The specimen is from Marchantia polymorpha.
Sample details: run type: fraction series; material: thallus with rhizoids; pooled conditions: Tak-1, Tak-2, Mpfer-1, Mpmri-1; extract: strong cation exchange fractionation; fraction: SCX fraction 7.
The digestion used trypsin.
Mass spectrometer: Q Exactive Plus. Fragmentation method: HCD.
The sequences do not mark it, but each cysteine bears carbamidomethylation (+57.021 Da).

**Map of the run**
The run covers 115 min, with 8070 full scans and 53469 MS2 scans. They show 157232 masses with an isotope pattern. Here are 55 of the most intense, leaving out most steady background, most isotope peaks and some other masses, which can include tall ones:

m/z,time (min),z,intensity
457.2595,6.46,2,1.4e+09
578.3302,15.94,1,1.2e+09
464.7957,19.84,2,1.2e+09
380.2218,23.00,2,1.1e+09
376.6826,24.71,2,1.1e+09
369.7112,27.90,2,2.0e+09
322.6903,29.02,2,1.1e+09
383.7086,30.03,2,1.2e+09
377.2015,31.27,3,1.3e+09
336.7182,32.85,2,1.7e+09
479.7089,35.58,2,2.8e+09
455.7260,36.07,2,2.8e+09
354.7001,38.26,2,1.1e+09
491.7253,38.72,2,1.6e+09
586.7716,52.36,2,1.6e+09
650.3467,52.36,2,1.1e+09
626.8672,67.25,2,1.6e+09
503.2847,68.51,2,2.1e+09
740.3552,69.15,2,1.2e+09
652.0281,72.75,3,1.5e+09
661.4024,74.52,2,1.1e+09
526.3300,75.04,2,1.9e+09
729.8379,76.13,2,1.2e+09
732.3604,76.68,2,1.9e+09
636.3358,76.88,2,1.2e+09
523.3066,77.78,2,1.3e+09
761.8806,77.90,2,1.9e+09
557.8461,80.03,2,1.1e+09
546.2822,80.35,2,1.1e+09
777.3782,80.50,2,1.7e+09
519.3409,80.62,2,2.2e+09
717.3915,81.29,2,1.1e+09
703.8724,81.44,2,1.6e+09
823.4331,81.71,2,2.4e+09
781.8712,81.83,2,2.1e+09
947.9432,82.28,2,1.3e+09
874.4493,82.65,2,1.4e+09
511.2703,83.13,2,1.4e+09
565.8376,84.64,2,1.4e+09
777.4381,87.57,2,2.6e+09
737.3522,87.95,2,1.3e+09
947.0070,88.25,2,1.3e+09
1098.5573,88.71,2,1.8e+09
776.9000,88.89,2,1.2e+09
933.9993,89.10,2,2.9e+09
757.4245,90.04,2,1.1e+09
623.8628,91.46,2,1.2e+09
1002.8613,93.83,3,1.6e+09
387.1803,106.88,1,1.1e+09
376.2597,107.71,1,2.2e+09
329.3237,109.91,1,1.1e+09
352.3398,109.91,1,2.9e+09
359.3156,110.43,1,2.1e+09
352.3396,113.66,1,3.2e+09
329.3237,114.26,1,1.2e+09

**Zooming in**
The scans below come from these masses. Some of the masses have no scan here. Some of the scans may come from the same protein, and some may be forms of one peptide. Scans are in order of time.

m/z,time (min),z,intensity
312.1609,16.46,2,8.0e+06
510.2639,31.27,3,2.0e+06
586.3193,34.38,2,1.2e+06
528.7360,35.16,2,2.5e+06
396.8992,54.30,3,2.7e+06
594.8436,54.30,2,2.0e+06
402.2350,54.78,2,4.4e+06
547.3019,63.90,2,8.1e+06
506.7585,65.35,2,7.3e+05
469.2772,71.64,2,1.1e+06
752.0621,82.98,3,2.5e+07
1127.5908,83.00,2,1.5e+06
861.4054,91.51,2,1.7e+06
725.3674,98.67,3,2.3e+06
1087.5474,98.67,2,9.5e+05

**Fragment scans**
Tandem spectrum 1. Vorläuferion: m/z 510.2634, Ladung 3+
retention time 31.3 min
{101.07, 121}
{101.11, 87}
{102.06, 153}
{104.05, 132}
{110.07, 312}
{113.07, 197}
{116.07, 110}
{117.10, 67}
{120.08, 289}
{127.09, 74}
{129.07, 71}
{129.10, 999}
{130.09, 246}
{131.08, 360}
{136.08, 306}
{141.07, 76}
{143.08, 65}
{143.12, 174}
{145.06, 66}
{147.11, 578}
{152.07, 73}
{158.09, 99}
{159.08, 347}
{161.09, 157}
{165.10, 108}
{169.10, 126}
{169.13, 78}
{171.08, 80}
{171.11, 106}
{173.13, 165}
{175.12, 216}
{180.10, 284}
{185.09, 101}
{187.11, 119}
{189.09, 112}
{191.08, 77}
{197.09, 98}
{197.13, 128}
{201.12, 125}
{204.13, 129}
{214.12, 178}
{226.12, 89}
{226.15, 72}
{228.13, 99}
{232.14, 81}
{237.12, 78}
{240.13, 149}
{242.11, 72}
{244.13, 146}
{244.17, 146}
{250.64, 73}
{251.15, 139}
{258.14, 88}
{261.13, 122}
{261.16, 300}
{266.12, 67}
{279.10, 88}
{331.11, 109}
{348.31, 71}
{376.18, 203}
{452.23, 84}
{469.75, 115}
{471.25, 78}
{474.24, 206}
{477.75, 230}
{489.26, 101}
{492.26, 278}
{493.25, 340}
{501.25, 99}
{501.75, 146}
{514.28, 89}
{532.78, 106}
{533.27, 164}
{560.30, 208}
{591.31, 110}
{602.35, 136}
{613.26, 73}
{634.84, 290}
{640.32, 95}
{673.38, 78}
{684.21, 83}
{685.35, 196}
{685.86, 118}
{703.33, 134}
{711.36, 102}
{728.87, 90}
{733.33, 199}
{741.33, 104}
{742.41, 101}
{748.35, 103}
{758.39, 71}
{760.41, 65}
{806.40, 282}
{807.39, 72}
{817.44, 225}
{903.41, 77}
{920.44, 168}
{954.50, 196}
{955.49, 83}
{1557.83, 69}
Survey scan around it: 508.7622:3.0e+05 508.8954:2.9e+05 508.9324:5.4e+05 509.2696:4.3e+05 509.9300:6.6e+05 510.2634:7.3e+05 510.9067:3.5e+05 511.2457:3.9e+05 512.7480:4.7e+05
Likeliest peptide: ASTSVQHGSIGLENK via the M+1 peak
Reliability: 0.99
Explained peaks:
101.07: immonium Q
101.11: immonium K
102.06: immonium E
110.07: immonium H
129.10: y1-18
130.09: y1-17
131.08: y2^2
141.07: b2-18
147.11: y1
159.08: b2
240.13: int GSI-18
242.11: b3-18
244.13: y2-17
258.14: int GSI
261.16: y2
452.23: int SVQH
477.75: y9^2
532.78: y10-18^2
533.27: y10-17^2
560.30: y5
591.31: y11^2
634.84: y12^2
673.38: y6
685.35: y13^2
728.87: y14^2
742.41: y7-18
760.41: y7
817.44: y8
954.50: y9

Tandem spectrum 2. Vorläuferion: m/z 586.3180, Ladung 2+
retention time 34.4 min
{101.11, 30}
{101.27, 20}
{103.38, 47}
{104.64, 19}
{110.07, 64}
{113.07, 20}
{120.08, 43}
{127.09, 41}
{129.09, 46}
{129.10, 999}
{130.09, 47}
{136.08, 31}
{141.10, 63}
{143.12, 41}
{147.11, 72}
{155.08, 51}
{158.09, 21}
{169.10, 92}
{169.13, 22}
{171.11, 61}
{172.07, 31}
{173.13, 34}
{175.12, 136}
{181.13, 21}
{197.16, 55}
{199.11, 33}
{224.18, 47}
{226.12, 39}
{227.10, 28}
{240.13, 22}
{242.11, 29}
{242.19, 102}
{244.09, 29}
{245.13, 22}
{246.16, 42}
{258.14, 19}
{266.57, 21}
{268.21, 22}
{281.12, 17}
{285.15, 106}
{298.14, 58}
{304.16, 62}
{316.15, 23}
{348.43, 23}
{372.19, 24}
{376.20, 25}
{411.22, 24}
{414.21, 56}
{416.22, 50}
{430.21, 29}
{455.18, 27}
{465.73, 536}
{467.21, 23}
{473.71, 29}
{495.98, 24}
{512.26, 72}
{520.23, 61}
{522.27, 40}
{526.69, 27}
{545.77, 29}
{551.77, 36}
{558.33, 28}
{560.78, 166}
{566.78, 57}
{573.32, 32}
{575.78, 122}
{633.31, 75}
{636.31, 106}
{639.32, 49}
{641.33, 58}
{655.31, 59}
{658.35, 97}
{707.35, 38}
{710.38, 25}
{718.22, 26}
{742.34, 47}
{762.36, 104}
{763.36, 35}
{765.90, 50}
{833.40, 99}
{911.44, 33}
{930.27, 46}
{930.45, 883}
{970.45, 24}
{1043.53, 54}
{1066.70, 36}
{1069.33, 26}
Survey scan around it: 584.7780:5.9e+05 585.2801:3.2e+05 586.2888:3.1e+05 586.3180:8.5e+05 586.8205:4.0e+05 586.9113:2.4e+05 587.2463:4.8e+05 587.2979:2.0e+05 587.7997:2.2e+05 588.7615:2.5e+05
Likeliest peptide: KIPAELSEER
Reliability: 0.99
Explained peaks:
101.11: a1
158.09: y1-17
175.12: y1
224.18: b2-18
242.19: b2
298.14: int PAE
304.16: y2
411.22: int IPAE
465.73: y8^2
520.23: y4
522.27: y9^2
633.31: y5
762.36: y6
833.40: y7
930.45: y8
1043.53: y9

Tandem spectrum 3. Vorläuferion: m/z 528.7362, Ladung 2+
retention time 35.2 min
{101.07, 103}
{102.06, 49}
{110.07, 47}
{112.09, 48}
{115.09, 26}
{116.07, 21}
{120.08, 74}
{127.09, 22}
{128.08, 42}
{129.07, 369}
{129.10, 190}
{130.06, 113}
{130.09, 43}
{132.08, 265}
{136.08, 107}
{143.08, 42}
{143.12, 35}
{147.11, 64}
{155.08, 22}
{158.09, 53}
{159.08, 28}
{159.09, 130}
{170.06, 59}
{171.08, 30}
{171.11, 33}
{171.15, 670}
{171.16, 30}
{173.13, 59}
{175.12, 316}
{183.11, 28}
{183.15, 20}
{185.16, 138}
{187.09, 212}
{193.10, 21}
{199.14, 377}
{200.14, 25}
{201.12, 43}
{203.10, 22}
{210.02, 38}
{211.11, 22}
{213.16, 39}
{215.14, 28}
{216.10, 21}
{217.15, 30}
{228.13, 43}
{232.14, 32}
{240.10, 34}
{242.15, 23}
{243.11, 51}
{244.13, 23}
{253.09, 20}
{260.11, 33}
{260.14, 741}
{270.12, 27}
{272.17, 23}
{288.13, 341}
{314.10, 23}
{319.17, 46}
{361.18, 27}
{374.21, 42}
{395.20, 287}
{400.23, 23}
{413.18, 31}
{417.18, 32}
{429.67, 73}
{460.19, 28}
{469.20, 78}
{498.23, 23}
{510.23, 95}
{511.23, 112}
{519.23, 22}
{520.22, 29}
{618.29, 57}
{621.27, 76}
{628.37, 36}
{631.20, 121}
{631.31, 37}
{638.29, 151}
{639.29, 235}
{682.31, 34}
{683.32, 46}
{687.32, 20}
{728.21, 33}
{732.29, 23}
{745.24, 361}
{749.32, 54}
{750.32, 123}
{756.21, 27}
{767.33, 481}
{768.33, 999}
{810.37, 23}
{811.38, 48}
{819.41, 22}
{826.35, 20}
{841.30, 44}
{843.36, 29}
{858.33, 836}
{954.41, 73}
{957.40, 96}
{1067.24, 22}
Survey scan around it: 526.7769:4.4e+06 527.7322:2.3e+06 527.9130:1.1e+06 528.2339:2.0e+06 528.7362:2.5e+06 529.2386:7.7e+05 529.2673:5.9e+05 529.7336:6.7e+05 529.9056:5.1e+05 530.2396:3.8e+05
Likeliest peptide: TWEQDGYR via the M+2 peak
Reliability: 0.98
Explained peaks:
101.07: immonium Q
102.06: immonium E
112.09: immonium R-17
136.08: immonium Y
158.09: y1-17
159.09: immonium W
175.12: y1
260.14: a2
270.12: b2-18
288.13: b2
395.20: y3
417.18: b3
510.23: y4
511.23: y4 isotope
621.27: y5-17
638.29: y5
639.29: y5 isotope
749.32: y6-18
767.33: y6
768.33: y6 isotope

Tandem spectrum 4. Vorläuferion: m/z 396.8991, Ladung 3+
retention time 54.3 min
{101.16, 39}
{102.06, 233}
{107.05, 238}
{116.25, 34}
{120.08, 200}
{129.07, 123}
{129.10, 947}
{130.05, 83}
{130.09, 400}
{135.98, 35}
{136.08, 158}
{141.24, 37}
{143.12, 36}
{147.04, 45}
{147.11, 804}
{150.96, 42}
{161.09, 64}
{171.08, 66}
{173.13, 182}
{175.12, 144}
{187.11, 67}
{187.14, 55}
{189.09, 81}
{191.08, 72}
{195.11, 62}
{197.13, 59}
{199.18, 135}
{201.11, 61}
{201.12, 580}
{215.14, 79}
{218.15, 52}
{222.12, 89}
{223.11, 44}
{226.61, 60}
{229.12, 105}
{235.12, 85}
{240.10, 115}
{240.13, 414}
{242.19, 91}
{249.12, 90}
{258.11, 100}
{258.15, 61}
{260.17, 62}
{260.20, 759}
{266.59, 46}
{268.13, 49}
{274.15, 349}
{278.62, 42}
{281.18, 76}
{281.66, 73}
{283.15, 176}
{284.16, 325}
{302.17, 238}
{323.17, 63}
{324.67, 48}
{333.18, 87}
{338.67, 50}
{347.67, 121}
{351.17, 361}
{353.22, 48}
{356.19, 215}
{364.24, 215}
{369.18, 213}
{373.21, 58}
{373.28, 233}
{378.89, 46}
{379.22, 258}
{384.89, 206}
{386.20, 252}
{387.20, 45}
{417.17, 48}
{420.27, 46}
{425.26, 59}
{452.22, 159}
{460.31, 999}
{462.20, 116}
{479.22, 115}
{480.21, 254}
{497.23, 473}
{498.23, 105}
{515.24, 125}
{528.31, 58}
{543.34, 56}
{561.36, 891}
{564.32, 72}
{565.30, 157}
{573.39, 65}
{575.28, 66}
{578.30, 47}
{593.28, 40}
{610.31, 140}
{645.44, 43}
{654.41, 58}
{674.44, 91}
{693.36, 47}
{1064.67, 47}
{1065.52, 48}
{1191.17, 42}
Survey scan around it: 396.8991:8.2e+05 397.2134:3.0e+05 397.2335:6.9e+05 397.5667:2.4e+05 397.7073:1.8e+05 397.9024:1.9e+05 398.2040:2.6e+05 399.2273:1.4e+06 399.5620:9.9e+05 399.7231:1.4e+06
Likeliest peptide: EKEQLTSLLK
Reliability: 0.99
Explained peaks:
102.06: a1
129.10: y1-18
130.09: y1-17
147.11: y1
161.09: int TS-28
171.08: int TS-18
173.13: int SL-28
187.14: y3^2
189.09: int TS
197.13: int LT-18
201.12: int SL
215.14: int LT
240.10: int EQ-18
240.13: b2-18
242.19: y2-18
249.12: b4-18^2
258.11: int EQ
258.15: b2
260.20: y2
281.18: y5^2
284.16: int LTS-18
302.17: int LTS
356.19: b6-18^2
369.18: b3-18
373.28: y3
386.20: int KEQ
460.31: y4
497.23: b4-18
515.24: b4
543.34: y5-18
561.36: y5
610.31: b5-18
674.44: y6

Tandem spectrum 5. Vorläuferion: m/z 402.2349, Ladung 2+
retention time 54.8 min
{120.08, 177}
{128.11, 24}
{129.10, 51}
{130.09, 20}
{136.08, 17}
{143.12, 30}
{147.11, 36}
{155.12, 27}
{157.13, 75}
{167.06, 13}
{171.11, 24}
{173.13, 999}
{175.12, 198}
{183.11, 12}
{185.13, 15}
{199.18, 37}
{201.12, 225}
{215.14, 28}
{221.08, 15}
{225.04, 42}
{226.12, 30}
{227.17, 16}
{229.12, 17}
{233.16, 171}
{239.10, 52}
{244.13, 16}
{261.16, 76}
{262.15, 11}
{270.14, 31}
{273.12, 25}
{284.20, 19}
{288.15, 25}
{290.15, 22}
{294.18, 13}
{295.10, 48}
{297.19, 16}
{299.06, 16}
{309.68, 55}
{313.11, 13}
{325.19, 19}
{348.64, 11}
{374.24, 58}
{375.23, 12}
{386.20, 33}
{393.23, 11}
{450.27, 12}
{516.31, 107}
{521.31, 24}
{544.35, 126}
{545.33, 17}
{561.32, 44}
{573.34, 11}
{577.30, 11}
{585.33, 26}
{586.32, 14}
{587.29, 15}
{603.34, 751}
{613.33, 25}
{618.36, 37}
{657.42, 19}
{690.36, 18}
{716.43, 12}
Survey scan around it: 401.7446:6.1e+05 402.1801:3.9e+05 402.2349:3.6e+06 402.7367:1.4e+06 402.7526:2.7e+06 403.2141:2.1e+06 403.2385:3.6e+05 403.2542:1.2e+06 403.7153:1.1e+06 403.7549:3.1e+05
Likeliest peptide: SLSILDR
Reliability: 0.70
Explained peaks:
173.13: a2
175.12: y1
183.11: b2-18
199.18: int IL-28
201.12: b2
227.17: int IL
229.12: int LD
270.14: b3-18
273.12: y2-17
288.15: b3
290.15: y2
386.20: y3-17
393.23: parent-18^2
516.31: y4
585.33: y5-18
586.32: y5-17
603.34: y5
716.43: y6

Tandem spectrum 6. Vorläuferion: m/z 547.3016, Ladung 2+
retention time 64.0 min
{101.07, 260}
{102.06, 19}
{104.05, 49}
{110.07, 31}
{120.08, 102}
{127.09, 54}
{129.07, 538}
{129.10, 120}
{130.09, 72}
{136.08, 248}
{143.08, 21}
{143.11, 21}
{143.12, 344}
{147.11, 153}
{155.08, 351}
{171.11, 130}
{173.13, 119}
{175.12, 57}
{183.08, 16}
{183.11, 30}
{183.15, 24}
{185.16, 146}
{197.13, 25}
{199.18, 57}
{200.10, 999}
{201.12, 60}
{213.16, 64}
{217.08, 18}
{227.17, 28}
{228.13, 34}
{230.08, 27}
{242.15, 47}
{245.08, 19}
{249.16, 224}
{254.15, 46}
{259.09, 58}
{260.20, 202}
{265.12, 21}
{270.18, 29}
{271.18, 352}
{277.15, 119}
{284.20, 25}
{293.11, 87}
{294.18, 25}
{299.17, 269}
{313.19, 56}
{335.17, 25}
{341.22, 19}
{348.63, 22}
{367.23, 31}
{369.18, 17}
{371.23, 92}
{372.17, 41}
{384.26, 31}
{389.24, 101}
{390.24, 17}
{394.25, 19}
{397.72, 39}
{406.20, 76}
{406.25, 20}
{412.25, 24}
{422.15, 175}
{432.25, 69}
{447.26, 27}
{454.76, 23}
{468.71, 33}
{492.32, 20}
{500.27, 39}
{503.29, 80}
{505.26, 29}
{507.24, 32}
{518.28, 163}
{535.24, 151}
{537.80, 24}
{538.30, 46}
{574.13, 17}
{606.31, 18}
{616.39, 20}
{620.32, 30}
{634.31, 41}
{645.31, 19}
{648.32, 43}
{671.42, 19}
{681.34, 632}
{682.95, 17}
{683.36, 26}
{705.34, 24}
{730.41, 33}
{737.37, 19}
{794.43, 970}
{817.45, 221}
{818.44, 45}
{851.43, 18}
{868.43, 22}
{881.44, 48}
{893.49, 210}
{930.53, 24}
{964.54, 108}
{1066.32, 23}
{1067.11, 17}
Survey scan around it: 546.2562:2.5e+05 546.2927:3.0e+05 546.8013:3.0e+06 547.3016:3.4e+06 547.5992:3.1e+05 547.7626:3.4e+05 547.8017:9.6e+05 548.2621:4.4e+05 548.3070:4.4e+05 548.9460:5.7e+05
Likeliest peptide: GAAVIYEELK via the M+1 peak
Reliability: 0.90
Explained peaks:
101.07: a2
102.06: immonium E
129.07: b2
129.10: y1-18
130.09: y1-17
136.08: immonium Y
143.08: int AA
143.12: int AV-28
147.11: y1
171.11: int AV
185.16: int VI-28
200.10: b3
213.16: int VI
242.15: int AAV
249.16: int IY-28
259.09: int EE
260.20: y2
265.12: int YE-28
271.18: a4
277.15: int IY
284.20: int AVI
293.11: int YE
299.17: b4
371.23: y3-18
372.17: int EEL
389.24: y3
397.72: y6^2
406.20: int IYE
412.25: b5
422.15: int YEE
447.26: y7^2
500.27: y4-18
505.26: int VIYE
518.28: y4
535.24: int IYEE
537.80: parent-18^2
538.30: parent-18^2 isotope
681.34: y5
794.43: y6
893.49: y7
964.54: y8

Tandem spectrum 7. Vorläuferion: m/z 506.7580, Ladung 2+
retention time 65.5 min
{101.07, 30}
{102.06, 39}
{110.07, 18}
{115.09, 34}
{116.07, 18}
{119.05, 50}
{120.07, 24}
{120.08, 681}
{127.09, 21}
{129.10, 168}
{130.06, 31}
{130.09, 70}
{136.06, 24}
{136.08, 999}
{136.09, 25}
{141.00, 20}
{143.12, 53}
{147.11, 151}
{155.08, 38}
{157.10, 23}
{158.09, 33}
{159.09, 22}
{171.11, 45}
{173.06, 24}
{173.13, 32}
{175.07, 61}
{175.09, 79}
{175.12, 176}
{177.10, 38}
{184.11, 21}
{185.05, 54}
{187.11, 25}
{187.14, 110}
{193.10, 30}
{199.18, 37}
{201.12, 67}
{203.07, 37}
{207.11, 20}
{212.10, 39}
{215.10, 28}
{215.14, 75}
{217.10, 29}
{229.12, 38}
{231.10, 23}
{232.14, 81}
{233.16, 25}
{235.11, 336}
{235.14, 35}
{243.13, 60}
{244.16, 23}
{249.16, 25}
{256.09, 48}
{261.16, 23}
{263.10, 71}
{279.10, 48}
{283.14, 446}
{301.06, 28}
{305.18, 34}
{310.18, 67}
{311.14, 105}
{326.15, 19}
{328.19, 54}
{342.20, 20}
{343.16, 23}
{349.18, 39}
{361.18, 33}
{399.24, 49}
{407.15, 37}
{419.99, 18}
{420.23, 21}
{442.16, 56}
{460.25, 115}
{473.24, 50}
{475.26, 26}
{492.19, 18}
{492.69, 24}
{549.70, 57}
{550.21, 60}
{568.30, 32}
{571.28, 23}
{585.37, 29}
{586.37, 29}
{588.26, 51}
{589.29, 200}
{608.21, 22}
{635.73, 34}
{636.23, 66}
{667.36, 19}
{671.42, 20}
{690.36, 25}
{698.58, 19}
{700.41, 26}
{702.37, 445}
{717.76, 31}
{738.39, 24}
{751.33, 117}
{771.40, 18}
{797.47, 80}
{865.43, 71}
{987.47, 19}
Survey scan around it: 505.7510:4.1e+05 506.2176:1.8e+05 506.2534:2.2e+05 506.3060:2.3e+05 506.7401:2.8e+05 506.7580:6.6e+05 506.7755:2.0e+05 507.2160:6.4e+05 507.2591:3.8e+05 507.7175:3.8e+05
Likeliest peptide: FYLEVEGR
Reliability: 0.99
Explained peaks:
102.06: immonium E
120.08: immonium F
136.08: immonium Y
158.09: y1-17
175.12: y1
201.12: int EV-28
215.14: int LE-28
229.12: int EV
232.14: y2
243.13: int LE
283.14: a2
311.14: b2
342.20: int LEV
361.18: y3
460.25: y4
571.28: y5-18
589.29: y5
702.37: y6
865.43: y7

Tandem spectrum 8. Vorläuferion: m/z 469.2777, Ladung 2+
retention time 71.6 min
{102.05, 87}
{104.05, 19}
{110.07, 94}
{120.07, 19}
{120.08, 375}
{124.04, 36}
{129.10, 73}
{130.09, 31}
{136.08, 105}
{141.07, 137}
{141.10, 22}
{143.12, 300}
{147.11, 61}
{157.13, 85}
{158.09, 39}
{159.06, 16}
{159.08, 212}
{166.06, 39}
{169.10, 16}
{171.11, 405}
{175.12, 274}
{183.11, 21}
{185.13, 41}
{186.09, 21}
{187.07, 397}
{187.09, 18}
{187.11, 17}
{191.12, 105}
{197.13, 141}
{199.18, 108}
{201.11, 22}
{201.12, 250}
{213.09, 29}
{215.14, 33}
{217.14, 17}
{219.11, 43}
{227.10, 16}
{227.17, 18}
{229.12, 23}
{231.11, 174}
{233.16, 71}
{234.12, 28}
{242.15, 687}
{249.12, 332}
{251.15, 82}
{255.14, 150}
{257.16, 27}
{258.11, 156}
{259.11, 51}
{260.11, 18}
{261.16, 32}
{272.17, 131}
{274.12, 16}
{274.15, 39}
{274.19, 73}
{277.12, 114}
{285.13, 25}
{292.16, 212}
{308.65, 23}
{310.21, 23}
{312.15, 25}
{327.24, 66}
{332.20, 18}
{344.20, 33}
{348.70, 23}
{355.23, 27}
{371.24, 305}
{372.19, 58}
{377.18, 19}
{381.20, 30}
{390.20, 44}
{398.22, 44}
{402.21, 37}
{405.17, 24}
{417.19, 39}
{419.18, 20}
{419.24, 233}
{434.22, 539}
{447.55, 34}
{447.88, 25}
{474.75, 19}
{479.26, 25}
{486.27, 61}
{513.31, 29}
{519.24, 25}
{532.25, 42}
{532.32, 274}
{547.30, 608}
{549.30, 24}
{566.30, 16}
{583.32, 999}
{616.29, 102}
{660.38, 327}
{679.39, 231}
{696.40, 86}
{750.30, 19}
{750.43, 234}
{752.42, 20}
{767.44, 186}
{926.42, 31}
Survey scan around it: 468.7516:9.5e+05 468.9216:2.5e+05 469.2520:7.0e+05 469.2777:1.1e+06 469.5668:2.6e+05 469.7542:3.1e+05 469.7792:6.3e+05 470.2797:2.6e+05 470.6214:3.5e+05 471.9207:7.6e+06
Likeliest peptide: GLALPDVPR
Reliability: 0.99
Explained peaks:
143.12: a2
158.09: y1-17
171.11: b2
175.12: y1
242.15: b3
255.14: y2-17
272.17: y2
292.16: y5^2
312.15: int PDV
327.24: a4
348.70: y6^2
355.23: b4
371.24: y3
486.27: y4
549.30: b6-18
583.32: y5
696.40: y6
767.44: y7
Another precursor seems to contribute: GEAFIFPR/2 at m/z 468.75, with b2 187.07, b3 258.11, b4 405.17, y3 419.24, y4 532.32, y5 679.39, y6 750.43

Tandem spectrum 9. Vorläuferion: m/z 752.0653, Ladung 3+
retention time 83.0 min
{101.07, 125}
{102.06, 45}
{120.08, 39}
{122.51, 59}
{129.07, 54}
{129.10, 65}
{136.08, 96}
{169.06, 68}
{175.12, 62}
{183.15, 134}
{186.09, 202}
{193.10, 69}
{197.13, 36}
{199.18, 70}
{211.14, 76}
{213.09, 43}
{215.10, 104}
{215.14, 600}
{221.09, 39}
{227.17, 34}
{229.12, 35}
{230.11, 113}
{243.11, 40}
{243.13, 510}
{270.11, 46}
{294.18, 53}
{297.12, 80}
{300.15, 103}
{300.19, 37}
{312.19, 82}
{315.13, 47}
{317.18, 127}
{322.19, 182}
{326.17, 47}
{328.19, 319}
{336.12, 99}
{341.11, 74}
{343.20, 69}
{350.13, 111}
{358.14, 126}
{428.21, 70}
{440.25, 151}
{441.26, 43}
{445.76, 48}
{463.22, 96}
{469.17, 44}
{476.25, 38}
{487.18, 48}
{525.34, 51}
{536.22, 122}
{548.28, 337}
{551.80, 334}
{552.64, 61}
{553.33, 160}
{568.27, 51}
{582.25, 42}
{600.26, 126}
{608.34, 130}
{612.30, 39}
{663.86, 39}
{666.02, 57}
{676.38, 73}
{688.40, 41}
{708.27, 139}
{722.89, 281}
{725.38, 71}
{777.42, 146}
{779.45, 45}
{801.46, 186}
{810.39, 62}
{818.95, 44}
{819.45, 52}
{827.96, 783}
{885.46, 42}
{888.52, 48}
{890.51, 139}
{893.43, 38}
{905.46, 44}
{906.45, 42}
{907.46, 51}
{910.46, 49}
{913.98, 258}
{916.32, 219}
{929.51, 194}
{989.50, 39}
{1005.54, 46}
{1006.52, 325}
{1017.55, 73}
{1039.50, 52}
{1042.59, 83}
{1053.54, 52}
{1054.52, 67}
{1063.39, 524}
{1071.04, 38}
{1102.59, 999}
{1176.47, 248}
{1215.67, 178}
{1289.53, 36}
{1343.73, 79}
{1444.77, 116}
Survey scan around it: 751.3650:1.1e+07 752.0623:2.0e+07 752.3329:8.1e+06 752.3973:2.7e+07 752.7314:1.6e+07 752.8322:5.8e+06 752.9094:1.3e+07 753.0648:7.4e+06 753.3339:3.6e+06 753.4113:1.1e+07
Likeliest peptide: LEGQGDPITQLPDLTKPEFR
Reliability: 0.99
Explained peaks:
101.07: immonium Q
102.06: immonium E
120.08: immonium F
175.12: y1
183.15: int PI-28
186.09: int GQ
211.14: int PI
213.09: int DP
215.14: a2
229.12: int DL
230.11: int TQ
243.11: int GQG
243.13: b2
270.11: int GDP
294.18: int PIT-18
297.12: int EGQ-18
300.15: b3
312.19: int PIT
315.13: int EGQ
322.19: y2
326.17: int DPI
343.20: int ITQ
358.14: int GQGD
428.21: b4
440.25: int PITQ
445.76: y7^2
548.28: y4
551.80: y9^2
553.33: int PITQL
582.25: b6-18
600.26: b6
608.34: y10^2
663.86: y11-17^2
676.38: y5
722.89: y12^2
777.42: y6
810.39: b8
818.95: y14-18^2
819.45: y14-17^2
827.96: y14^2
885.46: y15^2
890.51: y7
893.43: b9-18
913.98: y16^2
1005.54: y8
1006.52: y18^2
1039.50: b10
1071.04: y19^2
1102.59: y9
1215.67: y10
1343.73: y11
1444.77: y12

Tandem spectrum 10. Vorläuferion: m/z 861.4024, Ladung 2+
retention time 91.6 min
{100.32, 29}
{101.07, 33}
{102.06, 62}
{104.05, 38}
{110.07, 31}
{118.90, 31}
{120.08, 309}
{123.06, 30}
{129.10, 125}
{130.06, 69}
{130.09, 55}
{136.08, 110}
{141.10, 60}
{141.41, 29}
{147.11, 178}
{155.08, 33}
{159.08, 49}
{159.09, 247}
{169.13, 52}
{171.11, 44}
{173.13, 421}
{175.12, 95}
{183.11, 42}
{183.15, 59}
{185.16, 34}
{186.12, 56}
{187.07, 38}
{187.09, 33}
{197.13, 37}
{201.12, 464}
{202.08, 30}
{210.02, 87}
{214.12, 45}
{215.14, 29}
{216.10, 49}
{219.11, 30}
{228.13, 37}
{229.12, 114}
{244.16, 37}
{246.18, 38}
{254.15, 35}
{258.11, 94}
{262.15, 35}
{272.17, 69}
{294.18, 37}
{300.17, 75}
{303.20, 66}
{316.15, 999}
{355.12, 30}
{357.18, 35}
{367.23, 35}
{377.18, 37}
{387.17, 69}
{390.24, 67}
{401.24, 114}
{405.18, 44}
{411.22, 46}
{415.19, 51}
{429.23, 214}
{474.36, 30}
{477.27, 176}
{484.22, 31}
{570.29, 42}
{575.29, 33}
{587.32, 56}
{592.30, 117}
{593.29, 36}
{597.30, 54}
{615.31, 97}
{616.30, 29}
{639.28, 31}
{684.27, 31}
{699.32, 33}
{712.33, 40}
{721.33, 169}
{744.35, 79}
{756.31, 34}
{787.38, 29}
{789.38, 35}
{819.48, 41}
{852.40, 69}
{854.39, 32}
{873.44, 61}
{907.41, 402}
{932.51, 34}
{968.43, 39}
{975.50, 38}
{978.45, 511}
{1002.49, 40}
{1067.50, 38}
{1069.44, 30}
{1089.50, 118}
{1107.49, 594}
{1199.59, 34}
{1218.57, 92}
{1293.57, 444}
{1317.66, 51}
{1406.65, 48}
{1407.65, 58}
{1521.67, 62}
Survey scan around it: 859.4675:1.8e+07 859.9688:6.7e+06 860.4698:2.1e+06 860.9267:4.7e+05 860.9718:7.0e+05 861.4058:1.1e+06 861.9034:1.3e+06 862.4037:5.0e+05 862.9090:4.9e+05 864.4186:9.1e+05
Likeliest peptide: SLDLWEAWEDSSGVK
Reliability: 0.99
Explained peaks:
102.06: immonium E
129.10: y1-18
130.09: y1-17
147.11: y1
159.09: immonium W
173.13: a2
183.11: b2-18
201.12: b2
229.12: int LD
246.18: y2
300.17: int LW
303.20: y3
316.15: b3
387.17: int WEA
390.24: y4
401.24: a4
411.22: b4-18
415.19: int DLW
429.23: b4
477.27: y5
587.32: a5
592.30: y6
597.30: b5-18
615.31: b5
721.33: y7
744.35: b6
852.40: parent-18^2
907.41: y8
978.45: y9
1089.50: y10-18
1107.49: y10
1293.57: y11
1406.65: y12
1407.65: y12 isotope
1521.67: y13

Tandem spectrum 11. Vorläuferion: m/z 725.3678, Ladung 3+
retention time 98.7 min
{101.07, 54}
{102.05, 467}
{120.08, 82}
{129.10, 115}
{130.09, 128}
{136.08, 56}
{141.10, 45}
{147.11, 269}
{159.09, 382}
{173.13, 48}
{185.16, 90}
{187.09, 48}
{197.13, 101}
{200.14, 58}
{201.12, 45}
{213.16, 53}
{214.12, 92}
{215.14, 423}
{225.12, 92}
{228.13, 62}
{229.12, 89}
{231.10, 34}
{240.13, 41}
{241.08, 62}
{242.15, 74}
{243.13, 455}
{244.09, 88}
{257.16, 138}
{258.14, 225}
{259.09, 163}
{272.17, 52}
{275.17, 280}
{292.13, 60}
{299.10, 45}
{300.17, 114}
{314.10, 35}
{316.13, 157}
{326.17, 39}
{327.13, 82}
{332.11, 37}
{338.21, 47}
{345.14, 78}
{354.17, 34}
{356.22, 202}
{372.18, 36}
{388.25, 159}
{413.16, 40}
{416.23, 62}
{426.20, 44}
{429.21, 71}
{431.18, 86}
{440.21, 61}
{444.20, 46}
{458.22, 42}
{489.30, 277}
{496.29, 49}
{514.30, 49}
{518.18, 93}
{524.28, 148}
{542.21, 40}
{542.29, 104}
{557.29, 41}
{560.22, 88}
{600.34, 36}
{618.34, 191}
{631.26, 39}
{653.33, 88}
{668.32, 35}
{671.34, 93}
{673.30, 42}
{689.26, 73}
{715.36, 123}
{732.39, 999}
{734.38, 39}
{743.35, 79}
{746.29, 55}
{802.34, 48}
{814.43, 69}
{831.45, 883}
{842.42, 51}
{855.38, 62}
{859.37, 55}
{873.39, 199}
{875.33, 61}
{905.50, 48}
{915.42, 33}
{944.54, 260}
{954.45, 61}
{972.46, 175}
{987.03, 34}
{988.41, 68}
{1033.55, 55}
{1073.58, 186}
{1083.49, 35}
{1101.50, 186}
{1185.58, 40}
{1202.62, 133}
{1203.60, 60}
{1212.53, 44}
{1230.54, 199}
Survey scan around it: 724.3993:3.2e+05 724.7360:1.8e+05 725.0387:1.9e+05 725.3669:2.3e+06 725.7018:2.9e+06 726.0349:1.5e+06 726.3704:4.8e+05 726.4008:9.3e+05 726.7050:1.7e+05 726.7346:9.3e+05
Likeliest peptide: ELLWESDVEEIVNETIQK
Reliability: 0.99
Explained peaks:
101.07: immonium Q
102.05: a1
129.10: y1-18
130.09: y1-17
147.11: y1
159.09: immonium W
185.16: int IV-28
201.12: int VE-28
213.16: int IV
214.12: int VN
215.14: a2
225.12: b2-18
229.12: int VE
231.10: int ET
241.08: int EE-18
242.15: int IQ
243.13: b2
244.09: int NE
257.16: y2-18
258.14: y2-17
259.09: int EE
272.17: int LW-28
275.17: y2
300.17: int LW
314.10: int ESD-18
316.13: int WE
327.13: int NET-18
332.11: int ESD
338.21: b3-18
345.14: int NET
354.17: int EEI-18
356.22: b3
372.18: int EEI
388.25: y3
416.23: y7^2
429.21: int LWE
431.18: int ESDV
444.20: int VNET
458.22: int NETI
489.30: y4
514.30: a4
518.18: int WESD
524.28: b4-18
542.29: b4
618.34: y5
653.33: b5-18
671.34: b5
715.36: y6-17
732.39: y6
814.43: y7-17
831.45: y7
855.38: b7-18
873.39: b7
944.54: y8
954.45: b8-18
972.46: b8
1073.58: y9
1083.49: b9-18
1101.50: b9
1185.58: y10-17
1202.62: y10
1212.53: b10-18
1230.54: b10

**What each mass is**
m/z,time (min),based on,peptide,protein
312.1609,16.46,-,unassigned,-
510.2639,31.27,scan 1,ASTSVQHGSIGLENK via the M+1 peak,a variant or close relative of C-terminal of Roc (COR) domain-containing protein (A0AAF6B9F7)
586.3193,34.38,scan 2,KIPAELSEER,RING-type domain-containing protein (A0AAF6AWR9)
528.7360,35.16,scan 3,TWEQDGYR via the M+2 peak,RING-type domain-containing protein (A0AAF6AWR9)
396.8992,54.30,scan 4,EKEQLTSLLK,RING-type domain-containing protein (A0AAF6AWR9)
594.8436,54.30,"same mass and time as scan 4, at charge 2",EKEQLTSLLK,RING-type domain-containing protein (A0AAF6AWR9)
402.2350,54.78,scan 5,SLSILDR (uncertain),"a variant or close relative of C-terminal of Roc (COR) domain-containing protein (A0AAF6B9F7), if the peptide is right"
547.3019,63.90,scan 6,GAAVIYEELK via the M+1 peak,PFK
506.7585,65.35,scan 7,FYLEVEGR,RING-type domain-containing protein (A0AAF6AWR9)
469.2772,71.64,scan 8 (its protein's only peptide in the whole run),GLALPDVPR,Serine hydrolase domain-containing protein (A0A176VNN8) (rests on one peptide)
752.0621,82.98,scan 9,LEGQGDPITQLPDLTKPEFR,a variant or close relative of C-terminal of Roc (COR) domain-containing protein (A0AAF6B9F7)
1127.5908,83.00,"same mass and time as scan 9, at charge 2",LEGQGDPITQLPDLTKPEFR,a variant or close relative of C-terminal of Roc (COR) domain-containing protein (A0AAF6B9F7)
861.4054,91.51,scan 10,SLDLWEAWEDSSGVK,a variant or close relative of C-terminal of Roc (COR) domain-containing protein (A0AAF6B9F7)
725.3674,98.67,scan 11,ELLWESDVEEIVNETIQK,a variant or close relative of C-terminal of Roc (COR) domain-containing protein (A0AAF6B9F7)
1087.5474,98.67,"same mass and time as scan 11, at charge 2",ELLWESDVEEIVNETIQK,a variant or close relative of C-terminal of Roc (COR) domain-containing protein (A0AAF6B9F7)

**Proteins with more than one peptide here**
- Scans 1, 9, 10 and 11: 4 peptides of C-terminal of Roc (COR) domain-containing protein (Mp_4g13180, A0AAF6B9F7) or of its close relatives. Scan 5 may belong here too.
- Scans 2, 3, 4 and 7: 4 peptides of RING-type domain-containing protein (Mp_3g02630, A0AAF6AWR9). These scans cover residues 87-96, 350-357, 365-372 and 390-399 of its 486 residues.